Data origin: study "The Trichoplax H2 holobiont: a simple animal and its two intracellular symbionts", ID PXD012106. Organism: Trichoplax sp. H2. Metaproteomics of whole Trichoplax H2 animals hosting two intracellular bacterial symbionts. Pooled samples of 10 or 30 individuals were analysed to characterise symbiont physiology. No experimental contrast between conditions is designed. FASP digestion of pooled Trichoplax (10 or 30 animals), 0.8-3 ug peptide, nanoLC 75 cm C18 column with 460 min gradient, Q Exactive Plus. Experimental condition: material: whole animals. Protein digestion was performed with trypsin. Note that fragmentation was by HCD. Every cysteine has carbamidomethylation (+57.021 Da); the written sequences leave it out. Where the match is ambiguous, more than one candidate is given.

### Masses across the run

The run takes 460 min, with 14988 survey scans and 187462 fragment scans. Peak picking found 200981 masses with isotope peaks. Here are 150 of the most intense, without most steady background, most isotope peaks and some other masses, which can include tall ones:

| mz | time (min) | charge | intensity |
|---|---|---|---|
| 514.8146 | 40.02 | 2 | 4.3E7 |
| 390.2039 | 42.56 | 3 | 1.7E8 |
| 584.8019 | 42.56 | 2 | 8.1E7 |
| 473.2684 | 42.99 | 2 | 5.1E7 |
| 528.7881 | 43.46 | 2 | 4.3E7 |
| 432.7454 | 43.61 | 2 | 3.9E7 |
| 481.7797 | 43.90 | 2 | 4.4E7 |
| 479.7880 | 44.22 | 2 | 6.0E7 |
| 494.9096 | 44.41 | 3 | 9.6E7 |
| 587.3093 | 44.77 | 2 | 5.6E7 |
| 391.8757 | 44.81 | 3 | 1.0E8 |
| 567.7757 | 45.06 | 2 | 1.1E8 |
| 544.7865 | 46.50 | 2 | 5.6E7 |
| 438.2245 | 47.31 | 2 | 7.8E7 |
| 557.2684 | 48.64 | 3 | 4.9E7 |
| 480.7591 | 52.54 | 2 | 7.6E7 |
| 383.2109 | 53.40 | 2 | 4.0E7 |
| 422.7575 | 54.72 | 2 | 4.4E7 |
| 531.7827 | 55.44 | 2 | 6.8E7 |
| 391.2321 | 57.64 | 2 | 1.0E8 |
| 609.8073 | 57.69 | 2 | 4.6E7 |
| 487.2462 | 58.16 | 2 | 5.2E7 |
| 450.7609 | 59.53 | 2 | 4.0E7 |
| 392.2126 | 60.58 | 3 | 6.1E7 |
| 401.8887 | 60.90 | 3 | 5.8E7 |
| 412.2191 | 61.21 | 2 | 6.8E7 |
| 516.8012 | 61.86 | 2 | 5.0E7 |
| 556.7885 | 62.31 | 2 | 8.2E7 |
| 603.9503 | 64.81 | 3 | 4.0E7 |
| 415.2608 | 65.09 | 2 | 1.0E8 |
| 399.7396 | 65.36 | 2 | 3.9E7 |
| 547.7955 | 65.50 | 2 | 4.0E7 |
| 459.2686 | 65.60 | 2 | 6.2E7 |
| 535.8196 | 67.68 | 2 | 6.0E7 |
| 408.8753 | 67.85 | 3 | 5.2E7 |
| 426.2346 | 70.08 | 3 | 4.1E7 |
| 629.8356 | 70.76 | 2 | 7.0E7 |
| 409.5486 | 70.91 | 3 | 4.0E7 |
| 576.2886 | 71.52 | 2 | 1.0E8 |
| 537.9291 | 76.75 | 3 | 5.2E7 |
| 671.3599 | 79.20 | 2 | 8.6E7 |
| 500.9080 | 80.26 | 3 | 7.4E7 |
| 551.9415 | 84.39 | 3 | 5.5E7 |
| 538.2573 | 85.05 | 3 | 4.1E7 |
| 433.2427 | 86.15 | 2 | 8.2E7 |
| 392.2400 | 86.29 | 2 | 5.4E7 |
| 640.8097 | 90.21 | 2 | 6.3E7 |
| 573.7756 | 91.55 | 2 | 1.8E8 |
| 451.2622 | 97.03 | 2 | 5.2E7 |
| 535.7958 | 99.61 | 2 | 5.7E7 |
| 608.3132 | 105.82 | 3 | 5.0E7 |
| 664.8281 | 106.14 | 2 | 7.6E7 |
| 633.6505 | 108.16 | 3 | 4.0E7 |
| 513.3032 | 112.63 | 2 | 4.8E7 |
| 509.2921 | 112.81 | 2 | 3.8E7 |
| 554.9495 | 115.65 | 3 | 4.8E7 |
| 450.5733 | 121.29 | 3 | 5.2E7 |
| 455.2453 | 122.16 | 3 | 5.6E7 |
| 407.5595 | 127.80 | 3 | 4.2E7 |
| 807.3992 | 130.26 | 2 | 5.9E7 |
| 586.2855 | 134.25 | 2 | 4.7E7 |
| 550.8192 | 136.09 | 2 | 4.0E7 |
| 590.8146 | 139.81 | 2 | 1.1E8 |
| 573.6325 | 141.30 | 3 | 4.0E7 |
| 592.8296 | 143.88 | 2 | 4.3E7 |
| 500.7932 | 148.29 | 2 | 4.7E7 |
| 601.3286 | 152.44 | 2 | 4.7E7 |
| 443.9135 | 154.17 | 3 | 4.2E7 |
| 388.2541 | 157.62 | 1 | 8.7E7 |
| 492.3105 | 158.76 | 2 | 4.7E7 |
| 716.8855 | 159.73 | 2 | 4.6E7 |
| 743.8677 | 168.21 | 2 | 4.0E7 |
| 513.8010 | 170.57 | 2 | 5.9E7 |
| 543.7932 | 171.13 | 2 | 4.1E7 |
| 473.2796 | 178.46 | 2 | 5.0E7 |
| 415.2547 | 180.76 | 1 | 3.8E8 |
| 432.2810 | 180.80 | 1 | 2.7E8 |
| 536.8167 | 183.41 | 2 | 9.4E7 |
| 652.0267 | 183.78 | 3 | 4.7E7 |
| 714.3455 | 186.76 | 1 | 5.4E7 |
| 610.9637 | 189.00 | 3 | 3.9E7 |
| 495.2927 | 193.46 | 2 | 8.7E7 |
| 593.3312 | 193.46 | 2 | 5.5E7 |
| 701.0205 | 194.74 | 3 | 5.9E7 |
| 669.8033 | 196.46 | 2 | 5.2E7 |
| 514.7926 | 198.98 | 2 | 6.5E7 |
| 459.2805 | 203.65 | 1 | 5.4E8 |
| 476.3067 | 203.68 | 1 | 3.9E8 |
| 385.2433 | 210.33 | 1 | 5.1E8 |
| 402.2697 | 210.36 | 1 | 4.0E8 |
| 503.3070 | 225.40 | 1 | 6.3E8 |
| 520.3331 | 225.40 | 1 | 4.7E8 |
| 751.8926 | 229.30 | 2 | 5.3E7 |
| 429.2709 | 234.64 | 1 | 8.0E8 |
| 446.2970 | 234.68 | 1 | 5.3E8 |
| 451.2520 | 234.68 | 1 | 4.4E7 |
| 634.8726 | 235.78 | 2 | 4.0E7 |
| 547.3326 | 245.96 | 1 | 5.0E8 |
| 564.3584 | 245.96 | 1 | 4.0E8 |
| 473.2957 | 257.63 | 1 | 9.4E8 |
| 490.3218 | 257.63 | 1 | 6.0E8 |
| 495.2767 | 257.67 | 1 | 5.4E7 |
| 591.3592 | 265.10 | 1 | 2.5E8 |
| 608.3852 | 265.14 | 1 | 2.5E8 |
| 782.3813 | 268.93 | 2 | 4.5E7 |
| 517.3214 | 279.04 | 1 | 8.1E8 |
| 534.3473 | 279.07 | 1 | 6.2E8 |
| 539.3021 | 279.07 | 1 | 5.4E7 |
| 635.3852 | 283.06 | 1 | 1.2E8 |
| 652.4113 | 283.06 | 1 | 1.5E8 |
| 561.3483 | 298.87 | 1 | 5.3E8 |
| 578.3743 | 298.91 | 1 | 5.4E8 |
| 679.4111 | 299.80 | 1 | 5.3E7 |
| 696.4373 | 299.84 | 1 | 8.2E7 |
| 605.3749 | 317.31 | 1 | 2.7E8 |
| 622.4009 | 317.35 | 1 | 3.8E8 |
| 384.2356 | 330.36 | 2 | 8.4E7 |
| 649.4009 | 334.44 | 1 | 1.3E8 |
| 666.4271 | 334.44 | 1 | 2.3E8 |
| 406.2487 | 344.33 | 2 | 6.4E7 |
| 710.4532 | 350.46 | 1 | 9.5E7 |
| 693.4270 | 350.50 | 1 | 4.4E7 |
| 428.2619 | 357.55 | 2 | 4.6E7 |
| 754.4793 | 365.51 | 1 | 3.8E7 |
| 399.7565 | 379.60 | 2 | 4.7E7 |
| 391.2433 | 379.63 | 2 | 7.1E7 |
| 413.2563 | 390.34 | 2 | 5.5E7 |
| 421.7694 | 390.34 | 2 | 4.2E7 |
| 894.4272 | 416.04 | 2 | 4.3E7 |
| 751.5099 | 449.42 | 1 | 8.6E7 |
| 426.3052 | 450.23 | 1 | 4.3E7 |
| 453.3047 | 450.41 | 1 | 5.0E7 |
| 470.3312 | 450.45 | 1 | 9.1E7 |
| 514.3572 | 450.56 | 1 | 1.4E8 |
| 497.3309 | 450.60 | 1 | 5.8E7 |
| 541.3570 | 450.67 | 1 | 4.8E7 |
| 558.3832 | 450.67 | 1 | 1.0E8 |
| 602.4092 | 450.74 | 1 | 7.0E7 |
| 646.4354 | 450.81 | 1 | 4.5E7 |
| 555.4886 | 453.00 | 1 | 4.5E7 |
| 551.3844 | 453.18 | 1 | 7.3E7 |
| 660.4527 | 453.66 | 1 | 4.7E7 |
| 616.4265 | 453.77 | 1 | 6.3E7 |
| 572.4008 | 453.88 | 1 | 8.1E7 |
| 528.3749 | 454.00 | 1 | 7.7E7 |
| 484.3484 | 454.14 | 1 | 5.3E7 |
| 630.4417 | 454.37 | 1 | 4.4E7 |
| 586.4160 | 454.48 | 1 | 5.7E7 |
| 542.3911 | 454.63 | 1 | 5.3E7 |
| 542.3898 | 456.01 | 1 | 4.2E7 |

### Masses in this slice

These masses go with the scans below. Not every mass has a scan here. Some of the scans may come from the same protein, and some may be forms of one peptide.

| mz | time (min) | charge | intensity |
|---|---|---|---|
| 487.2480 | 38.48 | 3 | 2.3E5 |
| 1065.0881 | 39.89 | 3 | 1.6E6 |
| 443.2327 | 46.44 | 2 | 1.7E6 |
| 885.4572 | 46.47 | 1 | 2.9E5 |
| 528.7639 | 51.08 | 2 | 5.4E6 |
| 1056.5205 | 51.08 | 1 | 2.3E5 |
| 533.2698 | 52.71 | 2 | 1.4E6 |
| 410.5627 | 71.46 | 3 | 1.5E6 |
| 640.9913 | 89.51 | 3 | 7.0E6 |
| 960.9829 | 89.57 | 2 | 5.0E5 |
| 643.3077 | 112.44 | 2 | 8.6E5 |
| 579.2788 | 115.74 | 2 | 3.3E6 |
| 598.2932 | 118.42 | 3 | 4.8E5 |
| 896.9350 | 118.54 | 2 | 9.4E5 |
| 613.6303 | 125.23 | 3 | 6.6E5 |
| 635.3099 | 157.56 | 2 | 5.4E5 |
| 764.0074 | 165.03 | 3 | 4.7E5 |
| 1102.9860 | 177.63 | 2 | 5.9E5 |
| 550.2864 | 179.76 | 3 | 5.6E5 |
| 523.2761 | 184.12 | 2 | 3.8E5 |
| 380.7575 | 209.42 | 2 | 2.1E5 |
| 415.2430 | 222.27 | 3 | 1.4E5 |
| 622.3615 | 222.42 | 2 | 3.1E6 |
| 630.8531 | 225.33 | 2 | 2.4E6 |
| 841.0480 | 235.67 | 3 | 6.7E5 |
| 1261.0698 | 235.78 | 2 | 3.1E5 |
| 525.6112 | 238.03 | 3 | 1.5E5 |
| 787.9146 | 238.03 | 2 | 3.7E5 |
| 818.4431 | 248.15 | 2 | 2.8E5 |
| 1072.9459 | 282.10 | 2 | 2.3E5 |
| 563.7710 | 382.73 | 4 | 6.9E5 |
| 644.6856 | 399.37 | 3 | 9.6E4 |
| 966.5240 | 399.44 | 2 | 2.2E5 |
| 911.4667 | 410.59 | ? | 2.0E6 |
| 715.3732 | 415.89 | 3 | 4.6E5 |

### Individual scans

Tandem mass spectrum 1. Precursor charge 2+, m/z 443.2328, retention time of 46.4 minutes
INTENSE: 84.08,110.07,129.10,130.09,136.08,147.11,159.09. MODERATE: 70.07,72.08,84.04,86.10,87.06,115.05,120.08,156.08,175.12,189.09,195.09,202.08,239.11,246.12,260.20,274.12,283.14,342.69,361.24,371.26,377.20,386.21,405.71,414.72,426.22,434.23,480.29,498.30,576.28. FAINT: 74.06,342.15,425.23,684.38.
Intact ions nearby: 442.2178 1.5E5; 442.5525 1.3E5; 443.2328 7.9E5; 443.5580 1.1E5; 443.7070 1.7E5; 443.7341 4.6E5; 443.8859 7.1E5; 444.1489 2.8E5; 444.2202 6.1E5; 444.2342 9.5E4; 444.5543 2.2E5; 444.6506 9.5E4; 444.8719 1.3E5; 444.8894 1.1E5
Assignment: GGSWHTIK
P(correct): 99%
Alternative assignments: none close
Source protein: VPS10 domain-containing protein (TRIADDRAFT_58583, B3S339, Trichoplax adhaerens)
Fragment matches: 147.11 [y1+], 260.20 [y2+], 361.24 [y3+], 498.30 [y4+], 684.38 [y5+], 342.69 [y5++], 386.21 [y6++], 414.72 [y7++], 115.05 [b2+], 202.08 [b3+], 129.10 [y1-H2O+], 130.09 [y1-NH3+], 480.29 [y4-H2O+], 377.20 [y6-H2O++], 405.71 [y7-H2O++], 87.06 [a2+], 434.23 [precursor-H2O++], 239.11 [int HT], 246.12 [int SW-CO], 274.12 [int SW], 74.06 [Imm-T], 84.08 [Imm-K-NH3], 86.10 [Imm-L/I], 110.07 [Imm-H], 159.09 [Imm-W]

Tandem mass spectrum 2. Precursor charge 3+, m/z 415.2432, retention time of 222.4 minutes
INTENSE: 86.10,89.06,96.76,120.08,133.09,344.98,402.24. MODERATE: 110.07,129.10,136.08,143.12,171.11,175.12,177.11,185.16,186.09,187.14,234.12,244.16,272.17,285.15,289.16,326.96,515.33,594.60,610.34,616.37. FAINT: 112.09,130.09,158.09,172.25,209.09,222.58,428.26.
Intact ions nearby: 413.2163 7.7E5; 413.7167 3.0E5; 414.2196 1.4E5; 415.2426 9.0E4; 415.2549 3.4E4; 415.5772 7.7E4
Assignment: VANFPVTILNR
P(correct): 99%
Alternative assignments: none close
Source protein: VPS10 domain-containing protein (TRIADDRAFT_58583, B3S339, Trichoplax adhaerens)
Fragment matches: 175.12 [y1+], 289.16 [y2+], 402.24 [y3+], 515.33 [y4+], 616.37 [y5+], 171.11 [b2+], 285.15 [b3+], 158.09 [y1-NH3+], 143.12 [a2+], 186.09 [int AN], 86.10 [Imm-L/I], 112.09 [Imm-R-NH3], 120.08 [Imm-F]

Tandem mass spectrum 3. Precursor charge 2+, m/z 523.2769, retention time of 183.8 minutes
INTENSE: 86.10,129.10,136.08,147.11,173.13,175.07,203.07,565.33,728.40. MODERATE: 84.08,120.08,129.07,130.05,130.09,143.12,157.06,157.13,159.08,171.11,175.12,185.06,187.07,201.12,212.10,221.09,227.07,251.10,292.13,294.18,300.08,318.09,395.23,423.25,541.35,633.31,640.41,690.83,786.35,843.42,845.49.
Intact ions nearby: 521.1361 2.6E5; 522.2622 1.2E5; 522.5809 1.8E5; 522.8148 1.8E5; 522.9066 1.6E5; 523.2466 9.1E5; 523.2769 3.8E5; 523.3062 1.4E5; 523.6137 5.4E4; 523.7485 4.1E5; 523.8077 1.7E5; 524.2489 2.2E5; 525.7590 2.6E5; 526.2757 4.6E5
Assignment: GLAYVGFYR
P(correct): 45%
Alternative assignments: none close
Source protein: VPS10 domain-containing protein (TRIADDRAFT_58583, B3S339, Trichoplax adhaerens), if the peptide is right
Fragment matches: 175.12 [y1+], 171.11 [b2+], 143.12 [a2+], 86.10 [Imm-L/I], 120.08 [Imm-F], 136.08 [Imm-Y]

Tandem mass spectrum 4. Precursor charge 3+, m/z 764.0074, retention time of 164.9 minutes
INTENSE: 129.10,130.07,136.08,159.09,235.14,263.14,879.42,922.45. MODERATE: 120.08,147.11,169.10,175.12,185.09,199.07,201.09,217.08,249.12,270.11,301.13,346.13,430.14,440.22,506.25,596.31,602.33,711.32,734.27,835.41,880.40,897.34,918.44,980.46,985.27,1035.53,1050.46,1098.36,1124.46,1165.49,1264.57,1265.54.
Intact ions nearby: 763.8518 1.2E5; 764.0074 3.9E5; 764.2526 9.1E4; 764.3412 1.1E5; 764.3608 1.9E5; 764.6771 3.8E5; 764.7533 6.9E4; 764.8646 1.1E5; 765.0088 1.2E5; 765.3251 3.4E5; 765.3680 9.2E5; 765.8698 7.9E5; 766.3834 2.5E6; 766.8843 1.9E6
Assignment: KCSENDYINWTPADQYGTK
P(correct): 90%
Alternative assignments: none close
Source protein: VPS10 domain-containing protein (TRIADDRAFT_58583, B3S339, Trichoplax adhaerens)
Fragment matches: 147.11 [y1+], 596.31 [y5+], 711.32 [y6+], 879.42 [y8+], 440.22 [y8++], 980.46 [y9+], 734.27 [b6+], 897.34 [b7+], 1124.46 [b9+], 129.10 [y1-H2O+], 301.13 [b5-H2O++], 136.08 [Imm-Y], 159.09 [Imm-W]

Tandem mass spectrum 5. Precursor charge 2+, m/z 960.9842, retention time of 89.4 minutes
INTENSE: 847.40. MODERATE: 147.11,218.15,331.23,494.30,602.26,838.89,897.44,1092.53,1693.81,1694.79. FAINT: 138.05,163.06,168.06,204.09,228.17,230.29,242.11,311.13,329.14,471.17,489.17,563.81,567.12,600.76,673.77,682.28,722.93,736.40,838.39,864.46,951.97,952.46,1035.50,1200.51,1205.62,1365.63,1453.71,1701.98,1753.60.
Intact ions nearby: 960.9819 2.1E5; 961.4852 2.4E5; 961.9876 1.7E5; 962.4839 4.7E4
Assignment: KVPGSSCIGGNQNQYLAK
P(correct): 99%
Alternative assignments: none close
Source protein: VPS10 domain-containing protein (TRIADDRAFT_58583, B3S339, Trichoplax adhaerens)
Fragment matches: 147.11 [y1+], 218.15 [y2+], 331.23 [y3+], 494.30 [y4+], 736.40 [y6+], 864.46 [y7+], 1035.50 [y9+], 1092.53 [y10+], 1205.62 [y11+], 1693.81 [y16+], 847.40 [y16++], 228.17 [b2+], 838.39 [y16-H2O++], 838.89 [y16-NH3++], 951.97 [precursor-H2O++], 952.46 [precursor-NH3++], 242.11 [int PGS], 329.14 [int PGSS], 602.26 [int PGSSCI]

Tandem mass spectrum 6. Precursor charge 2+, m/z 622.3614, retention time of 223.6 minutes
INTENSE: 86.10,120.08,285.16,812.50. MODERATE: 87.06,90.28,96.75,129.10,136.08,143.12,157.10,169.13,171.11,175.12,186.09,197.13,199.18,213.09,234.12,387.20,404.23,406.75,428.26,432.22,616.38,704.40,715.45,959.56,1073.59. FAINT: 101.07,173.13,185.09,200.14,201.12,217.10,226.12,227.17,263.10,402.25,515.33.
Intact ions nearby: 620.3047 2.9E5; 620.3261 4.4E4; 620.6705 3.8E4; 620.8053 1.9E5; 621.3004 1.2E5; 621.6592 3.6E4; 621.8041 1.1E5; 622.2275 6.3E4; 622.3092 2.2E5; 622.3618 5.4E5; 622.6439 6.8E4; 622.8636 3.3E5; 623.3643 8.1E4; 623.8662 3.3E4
The same neutral mass as scan 2, at another charge. Shared peaks include that scan's b2+, b3+, y1+, y3+, y4+ and y5+.
Assignment: VANFPVTILNR
P(correct): 99%
Alternative assignments: none close
Source protein: VPS10 domain-containing protein (TRIADDRAFT_58583, B3S339, Trichoplax adhaerens)
Fragment matches: 175.12 [y1+], 402.25 [y3+], 515.33 [y4+], 616.38 [y5+], 715.45 [y6+], 812.50 [y7+], 406.75 [y7++], 959.56 [y8+], 171.11 [b2+], 285.16 [b3+], 432.22 [b4+], 143.12 [a2+], 404.23 [a4+], 169.13 [int PV-CO], 173.13 [int VT-CO], 186.09 [int AN], 197.13 [int PV], 199.18 [int IL-CO], 201.12 [int VT], 227.17 [int IL], 86.10 [Imm-L/I], 87.06 [Imm-N], 120.08 [Imm-F]

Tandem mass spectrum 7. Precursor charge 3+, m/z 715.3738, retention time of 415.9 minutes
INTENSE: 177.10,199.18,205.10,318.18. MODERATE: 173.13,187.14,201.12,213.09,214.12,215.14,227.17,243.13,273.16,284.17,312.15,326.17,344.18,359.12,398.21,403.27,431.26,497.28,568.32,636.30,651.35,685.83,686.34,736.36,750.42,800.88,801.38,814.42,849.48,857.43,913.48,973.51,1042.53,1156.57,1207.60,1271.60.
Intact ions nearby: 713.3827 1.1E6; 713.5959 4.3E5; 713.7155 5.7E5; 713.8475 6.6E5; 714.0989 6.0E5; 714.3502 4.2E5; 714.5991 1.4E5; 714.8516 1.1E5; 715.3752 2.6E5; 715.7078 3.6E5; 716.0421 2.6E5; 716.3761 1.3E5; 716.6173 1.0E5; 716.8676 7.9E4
Assignment: GFLILETVDNEVVM[+15.9949]AVNHK
P(correct): 99%
Alternative assignments: none close
Source protein: VPS10 domain-containing protein (TRIADDRAFT_58583, B3S339, Trichoplax adhaerens)
Fragment matches: 284.17 [y2+], 398.21 [y3+], 497.28 [y4+], 568.32 [y5+], 814.42 [y7+], 913.48 [y8+], 1042.53 [y9+], 1156.57 [y10+], 1271.60 [y11+], 636.30 [y11++], 736.36 [y13++], 800.88 [y14++], 857.43 [y15++], 205.10 [b2+], 318.18 [b3+], 431.26 [b4+], 651.35 [y6-CH4SO+], 750.42 [y7-CH4SO+], 1207.60 [y11-CH4SO+], 177.10 [a2+], 403.27 [a4+], 173.13 [int TV-CO], 199.18 [int LI-CO], 201.12 [int TV], 214.12 [int VN], 215.14 [int LE-CO], 227.17 [int LI], 243.13 [int LE], 326.17 [int LET-H2O], 344.18 [int LET], 359.12 [int DNE]

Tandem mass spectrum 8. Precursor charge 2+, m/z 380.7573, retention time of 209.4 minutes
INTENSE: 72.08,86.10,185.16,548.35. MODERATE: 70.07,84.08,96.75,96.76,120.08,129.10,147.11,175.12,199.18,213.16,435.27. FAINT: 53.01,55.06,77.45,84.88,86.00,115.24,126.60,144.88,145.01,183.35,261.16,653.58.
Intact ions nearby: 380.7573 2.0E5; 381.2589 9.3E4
Assignment: not identified

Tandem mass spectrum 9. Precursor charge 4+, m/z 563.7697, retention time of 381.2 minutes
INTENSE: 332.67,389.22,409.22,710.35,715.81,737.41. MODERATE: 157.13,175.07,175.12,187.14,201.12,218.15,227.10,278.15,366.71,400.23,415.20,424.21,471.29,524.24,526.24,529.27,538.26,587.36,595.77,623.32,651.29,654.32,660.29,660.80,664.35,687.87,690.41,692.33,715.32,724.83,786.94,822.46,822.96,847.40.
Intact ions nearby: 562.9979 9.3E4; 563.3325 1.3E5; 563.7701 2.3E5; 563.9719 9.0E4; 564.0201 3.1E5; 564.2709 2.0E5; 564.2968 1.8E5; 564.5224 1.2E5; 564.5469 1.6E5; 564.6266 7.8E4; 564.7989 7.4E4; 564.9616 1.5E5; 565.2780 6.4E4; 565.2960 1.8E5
Assignment: RKDEYLQEDLDHSVDFSR
P(correct): 99%
Alternative assignments: none close
Source protein: VPS10 domain-containing protein (TRIADDRAFT_58583, B3S339, Trichoplax adhaerens)
Fragment matches: 175.12 [y1+], 409.22 [y3+], 524.24 [y4+], 623.32 [y5+], 710.35 [y6+], 847.40 [y7+], 424.21 [y7++], 538.26 [y9++], 595.77 [y10++], 660.29 [y11++], 400.23 [b3+], 529.27 [b4+], 692.33 [b5+], 415.20 [y7-H2O++], 651.29 [y11-H2O++], 715.32 [y12-H2O++], 715.81 [y12-NH3++], 660.80 [y11++ iso1]

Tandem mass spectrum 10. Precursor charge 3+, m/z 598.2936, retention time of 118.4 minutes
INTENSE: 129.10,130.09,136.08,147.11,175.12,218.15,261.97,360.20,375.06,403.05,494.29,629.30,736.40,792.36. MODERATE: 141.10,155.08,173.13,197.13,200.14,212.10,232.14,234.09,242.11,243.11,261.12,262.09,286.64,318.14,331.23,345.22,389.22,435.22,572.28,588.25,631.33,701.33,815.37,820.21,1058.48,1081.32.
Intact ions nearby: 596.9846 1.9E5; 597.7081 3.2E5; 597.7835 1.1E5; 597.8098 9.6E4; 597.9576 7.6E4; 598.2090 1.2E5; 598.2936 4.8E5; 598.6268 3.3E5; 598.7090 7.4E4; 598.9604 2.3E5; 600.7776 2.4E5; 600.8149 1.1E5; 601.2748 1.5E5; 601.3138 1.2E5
Relative to scan 5, the neutral mass is about 128.09 Da lighter. Shared peaks include that scan's y1+, y2+, y3+, y4+ and y6+.
Assignment: VPGSSCIGGNQNQYLAK
P(correct): 99%
Alternative assignments: none close
Source protein: VPS10 domain-containing protein (TRIADDRAFT_58583, B3S339, Trichoplax adhaerens)
Fragment matches: 147.11 [y1+], 218.15 [y2+], 331.23 [y3+], 494.29 [y4+], 736.40 [y6+], 197.13 [b2+], 588.25 [b6+], 701.33 [b7+], 815.37 [b9+], 129.10 [y1-H2O+], 130.09 [y1-NH3+], 200.14 [y2-H2O+], 242.11 [int PGS], 136.08 [Imm-Y]

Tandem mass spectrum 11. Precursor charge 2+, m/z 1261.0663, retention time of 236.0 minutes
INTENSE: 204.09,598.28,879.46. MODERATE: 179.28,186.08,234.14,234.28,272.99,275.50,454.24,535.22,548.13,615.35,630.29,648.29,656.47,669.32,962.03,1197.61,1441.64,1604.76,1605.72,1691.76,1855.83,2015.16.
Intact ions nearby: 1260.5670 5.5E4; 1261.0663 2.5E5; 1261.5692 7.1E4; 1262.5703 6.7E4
Assignment: TGSYGSIYSYSTDCVPLASGGYSK with an M+1 precursor
P(correct): 90%
Alternative assignments: none close
Source protein: Uncharacterized protein (TRIADDRAFT_53036, B3RN47, Trichoplax adhaerens)
Fragment matches: 234.14 [y2+], 454.24 [y4+], 598.28 [y6+], 669.32 [y7+], 879.46 [y9+], 1441.64 [y14+], 1691.76 [y16+], 535.22 [b6-H2O+], 648.29 [b7-H2O+]

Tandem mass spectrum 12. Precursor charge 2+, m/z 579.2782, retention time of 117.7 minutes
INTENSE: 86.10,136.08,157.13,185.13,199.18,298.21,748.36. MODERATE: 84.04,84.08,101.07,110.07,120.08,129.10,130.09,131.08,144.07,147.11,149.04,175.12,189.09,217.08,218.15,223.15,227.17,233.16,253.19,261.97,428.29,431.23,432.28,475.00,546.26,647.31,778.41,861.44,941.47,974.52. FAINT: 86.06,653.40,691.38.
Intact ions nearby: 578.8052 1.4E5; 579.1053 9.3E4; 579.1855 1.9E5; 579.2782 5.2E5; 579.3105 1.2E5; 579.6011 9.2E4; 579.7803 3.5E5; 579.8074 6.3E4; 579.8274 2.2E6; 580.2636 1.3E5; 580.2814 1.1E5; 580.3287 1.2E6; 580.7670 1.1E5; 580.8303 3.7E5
Assignment: DTYSCVTLAK
P(correct): 99%
Alternative assignments: none close
Source protein: VPS10 domain-containing protein (TRIADDRAFT_58583, B3S339, Trichoplax adhaerens)
Fragment matches: 147.11 [y1+], 218.15 [y2+], 432.28 [y4+], 691.38 [y6+], 778.41 [y7+], 941.47 [y8+], 217.08 [b2+], 129.10 [y1-H2O+], 130.09 [y1-NH3+], 189.09 [a2+], 84.08 [Imm-K-NH3], 86.10 [Imm-L/I], 136.08 [Imm-Y]
Probably mixed in: ALLITTDQQR/2 at m/z 579.83, with 175.12 [y1+], 185.13 [b2+], 298.21 [b3+], 431.23 [y3+], 546.26 [y4+], 647.31 [y5+], 748.36 [y6+], 861.44 [y7+], 974.52 [y8+]

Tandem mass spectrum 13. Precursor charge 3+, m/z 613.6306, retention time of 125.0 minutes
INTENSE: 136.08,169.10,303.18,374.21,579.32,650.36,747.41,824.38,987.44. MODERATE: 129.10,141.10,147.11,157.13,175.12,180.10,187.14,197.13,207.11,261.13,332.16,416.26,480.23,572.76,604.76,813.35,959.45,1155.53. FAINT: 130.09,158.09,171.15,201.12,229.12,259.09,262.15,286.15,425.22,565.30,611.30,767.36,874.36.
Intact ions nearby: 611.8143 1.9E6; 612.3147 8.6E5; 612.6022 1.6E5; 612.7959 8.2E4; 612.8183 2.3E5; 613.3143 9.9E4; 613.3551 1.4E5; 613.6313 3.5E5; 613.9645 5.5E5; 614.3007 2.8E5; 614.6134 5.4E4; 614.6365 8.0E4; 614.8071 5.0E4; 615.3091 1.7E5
Assignment: no reliable match

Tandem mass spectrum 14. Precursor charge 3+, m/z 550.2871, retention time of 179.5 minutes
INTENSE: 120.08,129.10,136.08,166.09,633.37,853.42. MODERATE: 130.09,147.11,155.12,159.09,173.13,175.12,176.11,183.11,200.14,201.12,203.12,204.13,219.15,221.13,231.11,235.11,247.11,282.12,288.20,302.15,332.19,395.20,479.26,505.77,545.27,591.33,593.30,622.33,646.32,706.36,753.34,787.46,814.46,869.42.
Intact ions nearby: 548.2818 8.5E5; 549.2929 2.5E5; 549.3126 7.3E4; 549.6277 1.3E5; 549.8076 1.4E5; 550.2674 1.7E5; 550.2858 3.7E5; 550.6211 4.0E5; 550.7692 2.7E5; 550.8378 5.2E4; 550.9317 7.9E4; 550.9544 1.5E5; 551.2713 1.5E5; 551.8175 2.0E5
Assignment: GSHLINLGTYNFGAGK
P(correct): 99%
Alternative assignments: none close
Source protein: Uncharacterized protein (TRIADDRAFT_53036, B3RN47, Trichoplax adhaerens)
Fragment matches: 147.11 [y1+], 204.13 [y2+], 332.19 [y4+], 479.26 [y5+], 593.30 [y6+], 282.12 [b3+], 395.20 [b4+], 622.33 [b6+], 129.10 [y1-H2O+], 130.09 [y1-NH3+], 120.08 [Imm-F], 136.08 [Imm-Y]

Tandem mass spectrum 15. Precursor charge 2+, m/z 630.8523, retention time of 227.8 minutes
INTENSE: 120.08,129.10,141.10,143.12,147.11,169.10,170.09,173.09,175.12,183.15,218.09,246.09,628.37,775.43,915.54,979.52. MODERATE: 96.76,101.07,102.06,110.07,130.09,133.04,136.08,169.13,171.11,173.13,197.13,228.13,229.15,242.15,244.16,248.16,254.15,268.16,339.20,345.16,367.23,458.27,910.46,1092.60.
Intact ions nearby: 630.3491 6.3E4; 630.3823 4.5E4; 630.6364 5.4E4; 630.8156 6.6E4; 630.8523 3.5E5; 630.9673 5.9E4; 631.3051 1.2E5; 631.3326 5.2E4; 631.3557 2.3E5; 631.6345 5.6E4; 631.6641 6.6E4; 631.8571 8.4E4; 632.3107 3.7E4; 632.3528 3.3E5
Assignment: APIGFFPPSVTK
P(correct): 99%
Alternative assignments: none close
Source protein: VPS10 domain-containing protein (TRIADDRAFT_58583, B3S339, Trichoplax adhaerens)
Fragment matches: 147.11 [y1+], 248.16 [y2+], 628.37 [y6+], 775.43 [y7+], 979.52 [y9+], 1092.60 [y10+], 169.10 [b2+], 339.20 [b4+], 129.10 [y1-H2O+], 130.09 [y1-NH3+], 141.10 [a2+], 143.12 [int IG-CO], 171.11 [int IG], 268.16 [int PIG], 120.08 [Imm-F]

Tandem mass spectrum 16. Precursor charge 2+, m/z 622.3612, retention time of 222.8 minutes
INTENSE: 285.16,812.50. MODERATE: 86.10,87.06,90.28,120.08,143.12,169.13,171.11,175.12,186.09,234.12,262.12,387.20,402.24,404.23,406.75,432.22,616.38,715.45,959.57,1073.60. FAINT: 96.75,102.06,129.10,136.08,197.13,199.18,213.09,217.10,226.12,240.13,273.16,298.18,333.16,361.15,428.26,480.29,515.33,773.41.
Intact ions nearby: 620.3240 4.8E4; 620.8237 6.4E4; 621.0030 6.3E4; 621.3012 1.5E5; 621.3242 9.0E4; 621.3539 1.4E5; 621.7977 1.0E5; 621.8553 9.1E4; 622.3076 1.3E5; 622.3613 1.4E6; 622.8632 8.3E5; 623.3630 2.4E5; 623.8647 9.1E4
Same neutral mass as scan 2, at another charge and at about the same time. Shared peaks include scan 2's b2+, b3+, y1+, y3+, y4+ and y5+.
Assignment: VANFPVTILNR
P(correct): 99%
Alternative assignments: none close
Source protein: VPS10 domain-containing protein (TRIADDRAFT_58583, B3S339, Trichoplax adhaerens)
Fragment matches: 175.12 [y1+], 402.24 [y3+], 515.33 [y4+], 616.38 [y5+], 715.45 [y6+], 812.50 [y7+], 406.75 [y7++], 959.57 [y8+], 480.29 [y8++], 1073.60 [y9+], 171.11 [b2+], 285.16 [b3+], 432.22 [b4+], 143.12 [a2+], 404.23 [a4+], 169.13 [int PV-CO], 186.09 [int AN], 197.13 [int PV], 234.12 [int NF-CO], 262.12 [int NF], 298.18 [int PVT], 333.16 [int ANF], 86.10 [Imm-L/I], 87.06 [Imm-N], 120.08 [Imm-F]

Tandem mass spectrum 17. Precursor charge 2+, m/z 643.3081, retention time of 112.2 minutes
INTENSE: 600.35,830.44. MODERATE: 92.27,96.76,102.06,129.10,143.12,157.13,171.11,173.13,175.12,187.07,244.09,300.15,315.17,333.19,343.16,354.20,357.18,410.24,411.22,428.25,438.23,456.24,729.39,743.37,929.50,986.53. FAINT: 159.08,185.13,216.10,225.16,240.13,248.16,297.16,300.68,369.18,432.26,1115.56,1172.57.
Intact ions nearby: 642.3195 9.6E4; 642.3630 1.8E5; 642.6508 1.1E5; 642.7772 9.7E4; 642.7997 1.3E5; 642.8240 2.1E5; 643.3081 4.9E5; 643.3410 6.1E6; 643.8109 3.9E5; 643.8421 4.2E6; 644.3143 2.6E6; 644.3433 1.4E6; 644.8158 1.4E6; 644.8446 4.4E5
Assignment: TNTM[+15.9949]AAGIFDTK
P(correct): 60%
Alternative assignments: none close
Source protein: VPS10 domain-containing protein (TRIADDRAFT_58583, B3S339, Trichoplax adhaerens), if the peptide is right
Fragment matches: 248.16 [y2+], 216.10 [b2+], 129.10 [y1-H2O+]

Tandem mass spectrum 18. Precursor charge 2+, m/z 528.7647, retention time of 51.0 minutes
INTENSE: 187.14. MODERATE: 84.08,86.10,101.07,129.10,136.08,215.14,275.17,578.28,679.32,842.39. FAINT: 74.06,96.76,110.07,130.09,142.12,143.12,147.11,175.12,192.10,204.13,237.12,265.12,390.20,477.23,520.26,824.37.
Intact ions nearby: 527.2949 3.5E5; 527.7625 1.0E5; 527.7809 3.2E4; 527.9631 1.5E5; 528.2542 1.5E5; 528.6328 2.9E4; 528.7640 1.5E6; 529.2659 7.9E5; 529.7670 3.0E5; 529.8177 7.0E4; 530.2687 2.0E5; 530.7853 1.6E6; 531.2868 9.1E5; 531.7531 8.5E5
Assignment: TIYTTSDAGK
P(correct): 99%
Alternative assignments: none close
Source protein: VPS10 domain-containing protein (TRIADDRAFT_58583, B3S339, Trichoplax adhaerens)
Fragment matches: 147.11 [y1+], 204.13 [y2+], 275.17 [y3+], 390.20 [y4+], 477.23 [y5+], 578.28 [y6+], 679.32 [y7+], 842.39 [y8+], 215.14 [b2+], 129.10 [y1-H2O+], 130.09 [y1-NH3+], 824.37 [y8-H2O+], 74.06 [a1+], 187.14 [a2+], 237.12 [int YT-CO], 265.12 [int YT], 84.08 [Imm-K-NH3], 86.10 [Imm-L/I], 136.08 [Imm-Y]

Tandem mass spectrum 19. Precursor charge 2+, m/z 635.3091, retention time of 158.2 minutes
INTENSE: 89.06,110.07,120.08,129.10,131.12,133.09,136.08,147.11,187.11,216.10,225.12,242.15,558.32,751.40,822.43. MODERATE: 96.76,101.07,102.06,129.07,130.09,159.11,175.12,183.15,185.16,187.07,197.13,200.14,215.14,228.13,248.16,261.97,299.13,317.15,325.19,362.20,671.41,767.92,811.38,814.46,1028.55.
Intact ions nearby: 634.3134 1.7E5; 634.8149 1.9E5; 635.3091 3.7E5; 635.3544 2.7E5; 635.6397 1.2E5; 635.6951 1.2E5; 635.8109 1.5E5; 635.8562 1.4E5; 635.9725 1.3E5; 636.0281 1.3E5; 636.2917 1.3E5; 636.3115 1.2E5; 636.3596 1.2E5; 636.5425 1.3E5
Assignment: TNTMAAGIFDTK
P(correct): 99%
Alternative assignments: none close
Source protein: VPS10 domain-containing protein (TRIADDRAFT_58583, B3S339, Trichoplax adhaerens)
Fragment matches: 147.11 [y1+], 248.16 [y2+], 751.40 [y7+], 822.43 [y8+], 216.10 [b2+], 317.15 [b3+], 129.10 [y1-H2O+], 130.09 [y1-NH3+], 299.13 [b3-H2O+], 242.15 [int AGI], 120.08 [Imm-F]

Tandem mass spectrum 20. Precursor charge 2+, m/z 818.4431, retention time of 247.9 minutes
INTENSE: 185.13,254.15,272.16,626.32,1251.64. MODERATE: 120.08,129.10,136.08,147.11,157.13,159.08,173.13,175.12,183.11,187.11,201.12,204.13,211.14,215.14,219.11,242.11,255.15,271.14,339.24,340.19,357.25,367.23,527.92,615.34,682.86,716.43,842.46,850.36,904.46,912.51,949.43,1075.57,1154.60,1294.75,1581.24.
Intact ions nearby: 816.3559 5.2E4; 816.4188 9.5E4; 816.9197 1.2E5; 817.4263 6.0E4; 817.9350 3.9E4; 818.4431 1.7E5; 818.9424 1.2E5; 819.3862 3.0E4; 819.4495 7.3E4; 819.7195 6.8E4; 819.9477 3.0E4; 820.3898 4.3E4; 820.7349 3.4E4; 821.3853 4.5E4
Assignment: IASLPGSYMVSQVVGK
P(correct): 90%
Alternative assignments: none close
Source protein: VPS10 domain-containing protein (TRIADDRAFT_58583, B3S339, Trichoplax adhaerens)
Fragment matches: 147.11 [y1+], 204.13 [y2+], 716.43 [y7+], 1251.64 [y12+], 626.32 [y12++], 682.86 [y13++], 185.13 [b2+], 272.16 [b3+], 129.10 [y1-H2O+], 187.11 [y2-NH3+], 254.15 [b3-H2O+], 367.23 [b4-H2O+], 157.13 [a2+], 159.08 [int AS], 173.13 [int SL-CO], 183.11 [int SL-H2O], 201.12 [int SL], 211.14 [int LP], 242.11 [int PGS], 136.08 [Imm-Y]

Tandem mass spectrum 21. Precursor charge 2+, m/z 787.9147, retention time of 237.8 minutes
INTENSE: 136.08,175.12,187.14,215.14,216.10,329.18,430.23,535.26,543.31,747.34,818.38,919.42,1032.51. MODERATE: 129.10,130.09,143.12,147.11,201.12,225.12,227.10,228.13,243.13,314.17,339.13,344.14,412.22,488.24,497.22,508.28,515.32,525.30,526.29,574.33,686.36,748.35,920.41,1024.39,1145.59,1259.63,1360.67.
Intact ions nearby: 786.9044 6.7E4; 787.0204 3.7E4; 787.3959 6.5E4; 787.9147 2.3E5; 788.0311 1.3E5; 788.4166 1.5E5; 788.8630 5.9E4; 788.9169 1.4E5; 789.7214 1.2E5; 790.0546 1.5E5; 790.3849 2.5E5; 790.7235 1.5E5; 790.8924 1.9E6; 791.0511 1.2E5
Assignment: TITNILTAPDSSWR
P(correct): 99%
Alternative assignments: none close
Source protein: VPS10 domain-containing protein (TRIADDRAFT_58583, B3S339, Trichoplax adhaerens)
Fragment matches: 175.12 [y1+], 535.26 [y4+], 747.34 [y6+], 818.38 [y7+], 919.42 [y8+], 1032.51 [y9+], 1145.59 [y10+], 1259.63 [y11+], 1360.67 [y12+], 215.14 [b2+], 430.23 [b4+], 543.31 [b5+], 412.22 [b4-H2O+], 525.30 [b5-H2O+], 526.29 [b5-NH3+], 187.14 [a2+], 515.32 [a5+], 216.10 [int TN], 228.13 [int NI], 329.18 [int ITN]

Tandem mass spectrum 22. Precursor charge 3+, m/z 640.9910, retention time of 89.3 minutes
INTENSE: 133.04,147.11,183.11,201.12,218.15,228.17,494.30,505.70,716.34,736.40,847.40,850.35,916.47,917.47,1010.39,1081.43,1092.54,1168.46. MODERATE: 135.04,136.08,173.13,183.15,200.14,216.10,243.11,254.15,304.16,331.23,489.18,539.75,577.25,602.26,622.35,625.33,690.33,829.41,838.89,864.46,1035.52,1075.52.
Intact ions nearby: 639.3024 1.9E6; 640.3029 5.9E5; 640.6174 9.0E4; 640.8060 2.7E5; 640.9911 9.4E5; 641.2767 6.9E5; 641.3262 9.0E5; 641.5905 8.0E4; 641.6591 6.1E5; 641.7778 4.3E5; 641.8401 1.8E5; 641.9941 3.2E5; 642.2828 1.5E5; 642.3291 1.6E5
Same neutral mass as scan 5, at another charge and at about the same time. The peaks in common include that scan's y2+, y3+, y4+, y6+, y7+, y9+, y10+ and y16++.
Assignment: KVPGSSCIGGNQNQYLAK
P(correct): 99%
Alternative assignments: none close
Source protein: VPS10 domain-containing protein (TRIADDRAFT_58583, B3S339, Trichoplax adhaerens)
Fragment matches: 147.11 [y1+], 218.15 [y2+], 331.23 [y3+], 494.30 [y4+], 622.35 [y5+], 736.40 [y6+], 864.46 [y7+], 1035.52 [y9+], 1092.54 [y10+], 847.40 [y16++], 228.17 [b2+], 716.34 [b7+], 829.41 [b8+], 200.14 [y2-H2O+], 201.12 [y2-NH3+], 1075.52 [y10-NH3+], 838.89 [y16-NH3++], 183.11 [b4-NH3++], 243.11 [int NQ], 254.15 [int VPG], 489.18 [int PGSSC], 602.26 [int PGSSCI], 133.04 [Imm-C(cam)], 136.08 [Imm-Y]
Probably mixed in: ISACCLDEDAK/2 at m/z 641.28, with 577.25 [y5+], 690.33 [y6+], 1010.39 [y8+], 1081.43 [y9+], 1168.46 [y10+]

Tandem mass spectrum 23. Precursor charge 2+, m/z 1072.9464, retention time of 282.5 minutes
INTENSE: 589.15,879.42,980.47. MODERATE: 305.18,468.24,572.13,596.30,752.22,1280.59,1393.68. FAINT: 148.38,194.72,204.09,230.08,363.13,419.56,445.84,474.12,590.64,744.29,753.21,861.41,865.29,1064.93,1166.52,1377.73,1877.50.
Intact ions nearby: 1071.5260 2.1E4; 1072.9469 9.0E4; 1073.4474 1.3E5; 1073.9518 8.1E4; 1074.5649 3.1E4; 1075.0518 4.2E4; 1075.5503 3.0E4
Against scan 4, this peptide measures about 145.12 Da lighter. Shared peaks include scan 4's y5+, y8+ and y9+. Shifted by that mass: that scan's b6+ to 589.15 (b5+ here), b7+ to 752.22 (b6+ here).
Assignment: CSEN[-17.0265]DYINWTPADQYGTK
P(correct): 70%
Alternative assignments: none close
Source protein: VPS10 domain-containing protein (TRIADDRAFT_58583, B3S339, Trichoplax adhaerens), if the peptide is right
Fragment matches: 305.18 [y3+], 468.24 [y4+], 596.30 [y5+], 879.42 [y8+], 980.47 [y9+], 1280.59 [y11+], 1393.68 [y12+], 474.12 [b4+], 589.15 [b5+], 752.22 [b6+], 861.41 [y8-H2O+], 572.13 [b5-NH3+]

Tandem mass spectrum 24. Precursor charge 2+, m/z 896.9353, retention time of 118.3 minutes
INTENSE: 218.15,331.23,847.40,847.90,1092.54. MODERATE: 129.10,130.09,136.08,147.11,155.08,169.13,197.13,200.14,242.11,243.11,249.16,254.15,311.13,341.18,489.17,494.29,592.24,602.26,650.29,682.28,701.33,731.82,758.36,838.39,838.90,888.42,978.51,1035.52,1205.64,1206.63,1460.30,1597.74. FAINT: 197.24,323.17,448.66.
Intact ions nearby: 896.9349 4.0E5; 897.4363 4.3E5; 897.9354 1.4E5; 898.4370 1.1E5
The same neutral mass as scan 10, in a different charge state and at about the same time. Recurring here: scan 10's b2+, b7+, y1+, y2+, y3+ and y4+.
Assignment: VPGSSCIGGNQNQYLAK
P(correct): 99%
Alternative assignments: none close
Source protein: VPS10 domain-containing protein (TRIADDRAFT_58583, B3S339, Trichoplax adhaerens)
Fragment matches: 147.11 [y1+], 218.15 [y2+], 331.23 [y3+], 494.29 [y4+], 978.51 [y8+], 1035.52 [y9+], 1092.54 [y10+], 1205.64 [y11+], 847.40 [y16++], 197.13 [b2+], 254.15 [b3+], 341.18 [b4+], 701.33 [b7+], 129.10 [y1-H2O+], 130.09 [y1-NH3+], 200.14 [y2-H2O+], 838.39 [y16-H2O++], 838.90 [y16-NH3++], 323.17 [b4-H2O+], 169.13 [a2+], 888.42 [precursor-NH3++], 155.08 [int PG], 242.11 [int PGS], 243.11 [int NQ], 489.17 [int PGSSC], 602.26 [int PGSSCI], 136.08 [Imm-Y], 847.90 [y16++ iso1], 1206.63 [y11+ iso1]

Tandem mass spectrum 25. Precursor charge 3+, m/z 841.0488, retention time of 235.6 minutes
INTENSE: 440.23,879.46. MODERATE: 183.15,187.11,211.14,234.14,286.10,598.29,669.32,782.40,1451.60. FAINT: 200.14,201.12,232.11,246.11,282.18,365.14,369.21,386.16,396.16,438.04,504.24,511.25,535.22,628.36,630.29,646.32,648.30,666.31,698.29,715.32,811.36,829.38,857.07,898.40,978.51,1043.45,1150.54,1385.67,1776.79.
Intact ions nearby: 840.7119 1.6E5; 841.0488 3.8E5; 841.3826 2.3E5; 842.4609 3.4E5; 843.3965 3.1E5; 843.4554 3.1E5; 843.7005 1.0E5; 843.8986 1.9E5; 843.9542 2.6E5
Assignment: TGSYGSIYSYSTDCVPLASGGYSK with an M+1 precursor
P(correct): 90%
Alternative assignments: none close
Source protein: Uncharacterized protein (TRIADDRAFT_53036, B3RN47, Trichoplax adhaerens)
Fragment matches: 234.14 [y2+], 511.25 [y5+], 598.29 [y6+], 669.32 [y7+], 782.40 [y8+], 879.46 [y9+], 440.23 [y9++], 978.51 [y10+], 246.11 [b3+], 666.31 [b7+], 829.38 [b8+], 535.22 [b6-H2O+], 648.30 [b7-H2O+], 811.36 [b8-H2O+], 898.40 [b9-H2O+], 183.15 [int PL-CO], 201.12 [int SI], 211.14 [int PL], 282.18 [int PLA], 365.14 [int GSYG], 369.21 [int PLAS]

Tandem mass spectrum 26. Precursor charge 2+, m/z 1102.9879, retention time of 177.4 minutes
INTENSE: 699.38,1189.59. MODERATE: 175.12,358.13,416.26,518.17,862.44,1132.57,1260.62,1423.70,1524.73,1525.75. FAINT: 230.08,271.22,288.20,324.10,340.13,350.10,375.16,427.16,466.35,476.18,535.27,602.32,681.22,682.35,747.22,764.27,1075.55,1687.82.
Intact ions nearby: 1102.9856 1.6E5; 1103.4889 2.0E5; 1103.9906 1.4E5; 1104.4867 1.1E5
Assignment: no reliable match

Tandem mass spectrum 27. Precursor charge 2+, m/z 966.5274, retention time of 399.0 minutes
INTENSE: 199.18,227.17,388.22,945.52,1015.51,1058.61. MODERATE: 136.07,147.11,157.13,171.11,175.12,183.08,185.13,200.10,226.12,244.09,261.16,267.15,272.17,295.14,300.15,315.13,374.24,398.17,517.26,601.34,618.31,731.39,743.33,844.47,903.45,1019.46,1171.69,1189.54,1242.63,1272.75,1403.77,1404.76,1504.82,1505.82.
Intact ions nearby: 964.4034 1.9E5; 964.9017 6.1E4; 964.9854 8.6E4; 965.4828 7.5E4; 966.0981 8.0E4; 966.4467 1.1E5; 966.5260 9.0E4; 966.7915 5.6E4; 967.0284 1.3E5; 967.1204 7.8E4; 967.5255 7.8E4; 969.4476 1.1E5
Assignment: IADQTMTLLTIITEPGSK
P(correct): 90%
Alternative assignments: none close
Source protein: VPS10 domain-containing protein (TRIADDRAFT_58583, B3S339, Trichoplax adhaerens)
Fragment matches: 147.11 [y1+], 388.22 [y4+], 517.26 [y5+], 618.31 [y6+], 731.39 [y7+], 844.47 [y8+], 945.52 [y9+], 1058.61 [y10+], 1171.69 [y11+], 1272.75 [y12+], 1403.77 [y13+], 1504.82 [y14+], 185.13 [b2+], 300.15 [b3+], 743.33 [b7-H2O+], 157.13 [a2+], 199.18 [int LL-CO], 227.17 [int LL], 244.09 [int DQ], 315.13 [int ADQ], 1404.76 [y13+ iso1], 1505.82 [y14+ iso1]

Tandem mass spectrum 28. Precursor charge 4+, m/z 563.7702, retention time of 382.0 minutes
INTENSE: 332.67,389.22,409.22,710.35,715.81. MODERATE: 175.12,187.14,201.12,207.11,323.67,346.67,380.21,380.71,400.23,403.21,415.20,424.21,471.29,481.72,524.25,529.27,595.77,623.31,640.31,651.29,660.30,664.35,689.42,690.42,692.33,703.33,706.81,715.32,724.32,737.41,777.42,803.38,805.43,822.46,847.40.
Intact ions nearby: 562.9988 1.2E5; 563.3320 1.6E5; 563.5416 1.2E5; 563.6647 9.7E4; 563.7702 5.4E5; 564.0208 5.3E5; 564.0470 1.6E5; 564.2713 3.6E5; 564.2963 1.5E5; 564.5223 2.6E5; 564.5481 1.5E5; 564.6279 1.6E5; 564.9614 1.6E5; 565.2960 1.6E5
Same precursor as scan 9. The peaks in common include that scan's y3+, y4+, y5+, y6+, y7+, y7++, y10++ and y11++.
Assignment: RKDEYLQEDLDHSVDFSR
P(correct): 99%
Alternative assignments: none close
Source protein: VPS10 domain-containing protein (TRIADDRAFT_58583, B3S339, Trichoplax adhaerens)
Fragment matches: 175.12 [y1+], 409.22 [y3+], 524.25 [y4+], 623.31 [y5+], 710.35 [y6+], 847.40 [y7+], 424.21 [y7++], 481.72 [y8++], 595.77 [y10++], 660.30 [y11++], 724.32 [y12++], 400.23 [b3+], 529.27 [b4+], 692.33 [b5+], 346.67 [b5++], 805.43 [b6+], 403.21 [b6++], 703.33 [b11++], 415.20 [y7-H2O++], 651.29 [y11-H2O++], 715.32 [y12-H2O++], 715.81 [y12-NH3++], 777.42 [a6+]

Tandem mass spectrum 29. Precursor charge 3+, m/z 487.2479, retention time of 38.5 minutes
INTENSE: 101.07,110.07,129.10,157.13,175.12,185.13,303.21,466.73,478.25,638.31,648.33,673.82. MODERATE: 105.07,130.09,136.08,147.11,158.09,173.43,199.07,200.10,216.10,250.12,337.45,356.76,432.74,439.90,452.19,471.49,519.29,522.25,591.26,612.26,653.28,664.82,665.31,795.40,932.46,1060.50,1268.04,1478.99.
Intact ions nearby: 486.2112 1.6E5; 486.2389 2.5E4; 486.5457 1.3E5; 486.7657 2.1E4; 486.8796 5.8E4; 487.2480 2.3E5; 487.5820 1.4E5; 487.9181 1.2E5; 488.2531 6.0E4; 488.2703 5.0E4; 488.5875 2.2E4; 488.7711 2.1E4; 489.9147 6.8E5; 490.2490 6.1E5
Assignment: IASQQHFESEKR
P(correct): 99%
Alternative assignments: none close
Source protein: Uncharacterized protein (TRIADDRAFT_59801, B3S6H0, Trichoplax adhaerens)
Fragment matches: 175.12 [y1+], 303.21 [y2+], 519.29 [y4+], 648.33 [y5+], 795.40 [y6+], 932.46 [y7+], 466.73 [y7++], 638.31 [y10++], 673.82 [y11++], 185.13 [b2+], 158.09 [y1-NH3+], 522.25 [y8-NH3++], 664.82 [y11-H2O++], 665.31 [y11-NH3++], 157.13 [a2+], 216.10 [int SQ], 101.07 [Imm-Q], 110.07 [Imm-H]

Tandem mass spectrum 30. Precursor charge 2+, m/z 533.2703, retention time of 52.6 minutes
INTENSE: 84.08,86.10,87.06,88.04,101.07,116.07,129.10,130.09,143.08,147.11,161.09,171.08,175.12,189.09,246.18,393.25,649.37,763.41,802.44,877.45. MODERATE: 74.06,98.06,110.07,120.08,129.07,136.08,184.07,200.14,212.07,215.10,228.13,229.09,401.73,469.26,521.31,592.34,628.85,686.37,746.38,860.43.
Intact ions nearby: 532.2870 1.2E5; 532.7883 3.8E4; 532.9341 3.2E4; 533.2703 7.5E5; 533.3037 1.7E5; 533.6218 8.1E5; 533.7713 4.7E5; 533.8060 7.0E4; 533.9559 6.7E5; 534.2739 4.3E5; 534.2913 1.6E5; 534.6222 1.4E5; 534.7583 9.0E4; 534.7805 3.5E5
Assignment: STNNGAQFVK
P(correct): 99%
Alternative assignments: none close
Source protein: VPS10 domain-containing protein (TRIADDRAFT_58583, B3S339, Trichoplax adhaerens)
Fragment matches: 147.11 [y1+], 246.18 [y2+], 393.25 [y3+], 521.31 [y4+], 592.34 [y5+], 649.37 [y6+], 763.41 [y7+], 877.45 [y8+], 189.09 [b2+], 129.10 [y1-H2O+], 130.09 [y1-NH3+], 746.38 [y7-NH3+], 860.43 [y8-NH3+], 171.08 [b2-H2O+], 161.09 [a2+], 129.07 [int GA], 229.09 [int NN], 74.06 [Imm-T], 84.08 [Imm-K-NH3], 87.06 [Imm-N], 101.07 [Imm-Q], 120.08 [Imm-F]

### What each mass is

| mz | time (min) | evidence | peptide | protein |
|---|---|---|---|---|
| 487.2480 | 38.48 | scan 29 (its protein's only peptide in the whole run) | IASQQHFESEKR | Uncharacterized protein (B3S6H0) (rests on one peptide) |
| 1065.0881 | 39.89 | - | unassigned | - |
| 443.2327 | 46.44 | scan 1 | GGSWHTIK | VPS10 domain-containing protein (B3S339) |
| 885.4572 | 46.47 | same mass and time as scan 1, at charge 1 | GGSWHTIK | VPS10 domain-containing protein (B3S339) |
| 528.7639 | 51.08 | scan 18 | TIYTTSDAGK | VPS10 domain-containing protein (B3S339) |
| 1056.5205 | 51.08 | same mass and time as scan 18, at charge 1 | TIYTTSDAGK | VPS10 domain-containing protein (B3S339) |
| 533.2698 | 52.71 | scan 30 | STNNGAQFVK | VPS10 domain-containing protein (B3S339) |
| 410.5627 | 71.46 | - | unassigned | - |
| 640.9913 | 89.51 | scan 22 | KVPGSSCIGGNQNQYLAK | VPS10 domain-containing protein (B3S339) |
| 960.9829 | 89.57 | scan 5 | KVPGSSCIGGNQNQYLAK | VPS10 domain-containing protein (B3S339) |
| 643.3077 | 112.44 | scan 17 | TNTM[+15.9949]AAGIFDTK (uncertain) | VPS10 domain-containing protein (B3S339), if the peptide is right |
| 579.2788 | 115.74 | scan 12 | DTYSCVTLAK | VPS10 domain-containing protein (B3S339) |
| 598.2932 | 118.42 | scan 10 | VPGSSCIGGNQNQYLAK | VPS10 domain-containing protein (B3S339) |
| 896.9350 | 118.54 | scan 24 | VPGSSCIGGNQNQYLAK | VPS10 domain-containing protein (B3S339) |
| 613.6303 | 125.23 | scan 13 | unassigned | - |
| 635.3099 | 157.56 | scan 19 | TNTMAAGIFDTK | VPS10 domain-containing protein (B3S339) |
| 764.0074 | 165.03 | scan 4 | KCSENDYINWTPADQYGTK | VPS10 domain-containing protein (B3S339) |
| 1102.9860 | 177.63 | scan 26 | unassigned | - |
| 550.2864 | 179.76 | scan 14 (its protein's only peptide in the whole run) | GSHLINLGTYNFGAGK | Uncharacterized protein (B3RN47) (rests on one peptide) |
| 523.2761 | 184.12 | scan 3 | GLAYVGFYR (only a guess) | VPS10 domain-containing protein (B3S339), if the peptide is right |
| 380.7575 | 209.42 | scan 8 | unassigned | - |
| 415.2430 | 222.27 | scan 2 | VANFPVTILNR | VPS10 domain-containing protein (B3S339) |
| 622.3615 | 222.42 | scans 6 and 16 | VANFPVTILNR | VPS10 domain-containing protein (B3S339) |
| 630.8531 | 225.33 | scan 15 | APIGFFPPSVTK | VPS10 domain-containing protein (B3S339) |
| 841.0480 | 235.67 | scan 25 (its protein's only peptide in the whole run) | TGSYGSIYSYSTDCVPLASGGYSK with an M+1 precursor | Uncharacterized protein (B3RN47) (rests on one peptide) |
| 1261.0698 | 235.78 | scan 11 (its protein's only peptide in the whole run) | TGSYGSIYSYSTDCVPLASGGYSK with an M+1 precursor | Uncharacterized protein (B3RN47) (rests on one peptide) |
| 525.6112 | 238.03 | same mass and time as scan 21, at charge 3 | TITNILTAPDSSWR | VPS10 domain-containing protein (B3S339) |
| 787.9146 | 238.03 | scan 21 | TITNILTAPDSSWR | VPS10 domain-containing protein (B3S339) |
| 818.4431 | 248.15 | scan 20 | IASLPGSYMVSQVVGK | VPS10 domain-containing protein (B3S339) |
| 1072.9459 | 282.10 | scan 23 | CSEN[-17.0265]DYINWTPADQYGTK (uncertain) | VPS10 domain-containing protein (B3S339), if the peptide is right |
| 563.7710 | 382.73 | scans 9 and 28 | RKDEYLQEDLDHSVDFSR | VPS10 domain-containing protein (B3S339) |
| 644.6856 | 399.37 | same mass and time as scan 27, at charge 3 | IADQTMTLLTIITEPGSK | VPS10 domain-containing protein (B3S339) |
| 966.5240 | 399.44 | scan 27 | IADQTMTLLTIITEPGSK | VPS10 domain-containing protein (B3S339) |
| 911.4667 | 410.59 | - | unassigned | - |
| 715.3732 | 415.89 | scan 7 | GFLILETVDNEVVM[+15.9949]AVNHK | VPS10 domain-containing protein (B3S339) |

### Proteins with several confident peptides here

- Scans 1, 2, 4, 5, 6, 7, 9, 10, 12, 15, 16, 18, 19, 20, 21, 22, 24, 27, 28 and 30: 15 peptides of VPS10 domain-containing protein (TRIADDRAFT_58583, B3S339, Trichoplax adhaerens). These scans cover residues 156-165, 197-206, 291-302, 345-374, 393-406, 417-444, 450-457, 577-594, 625-643, 722-749 and 794-811 of its 815 residues. Scans 3, 17 and 23 may belong here too.
- Scans 11, 14 and 25: 2 peptides of Uncharacterized protein (TRIADDRAFT_53036, B3RN47, Trichoplax adhaerens). These scans cover residues 103-118 and 132-155 of its 231 residues.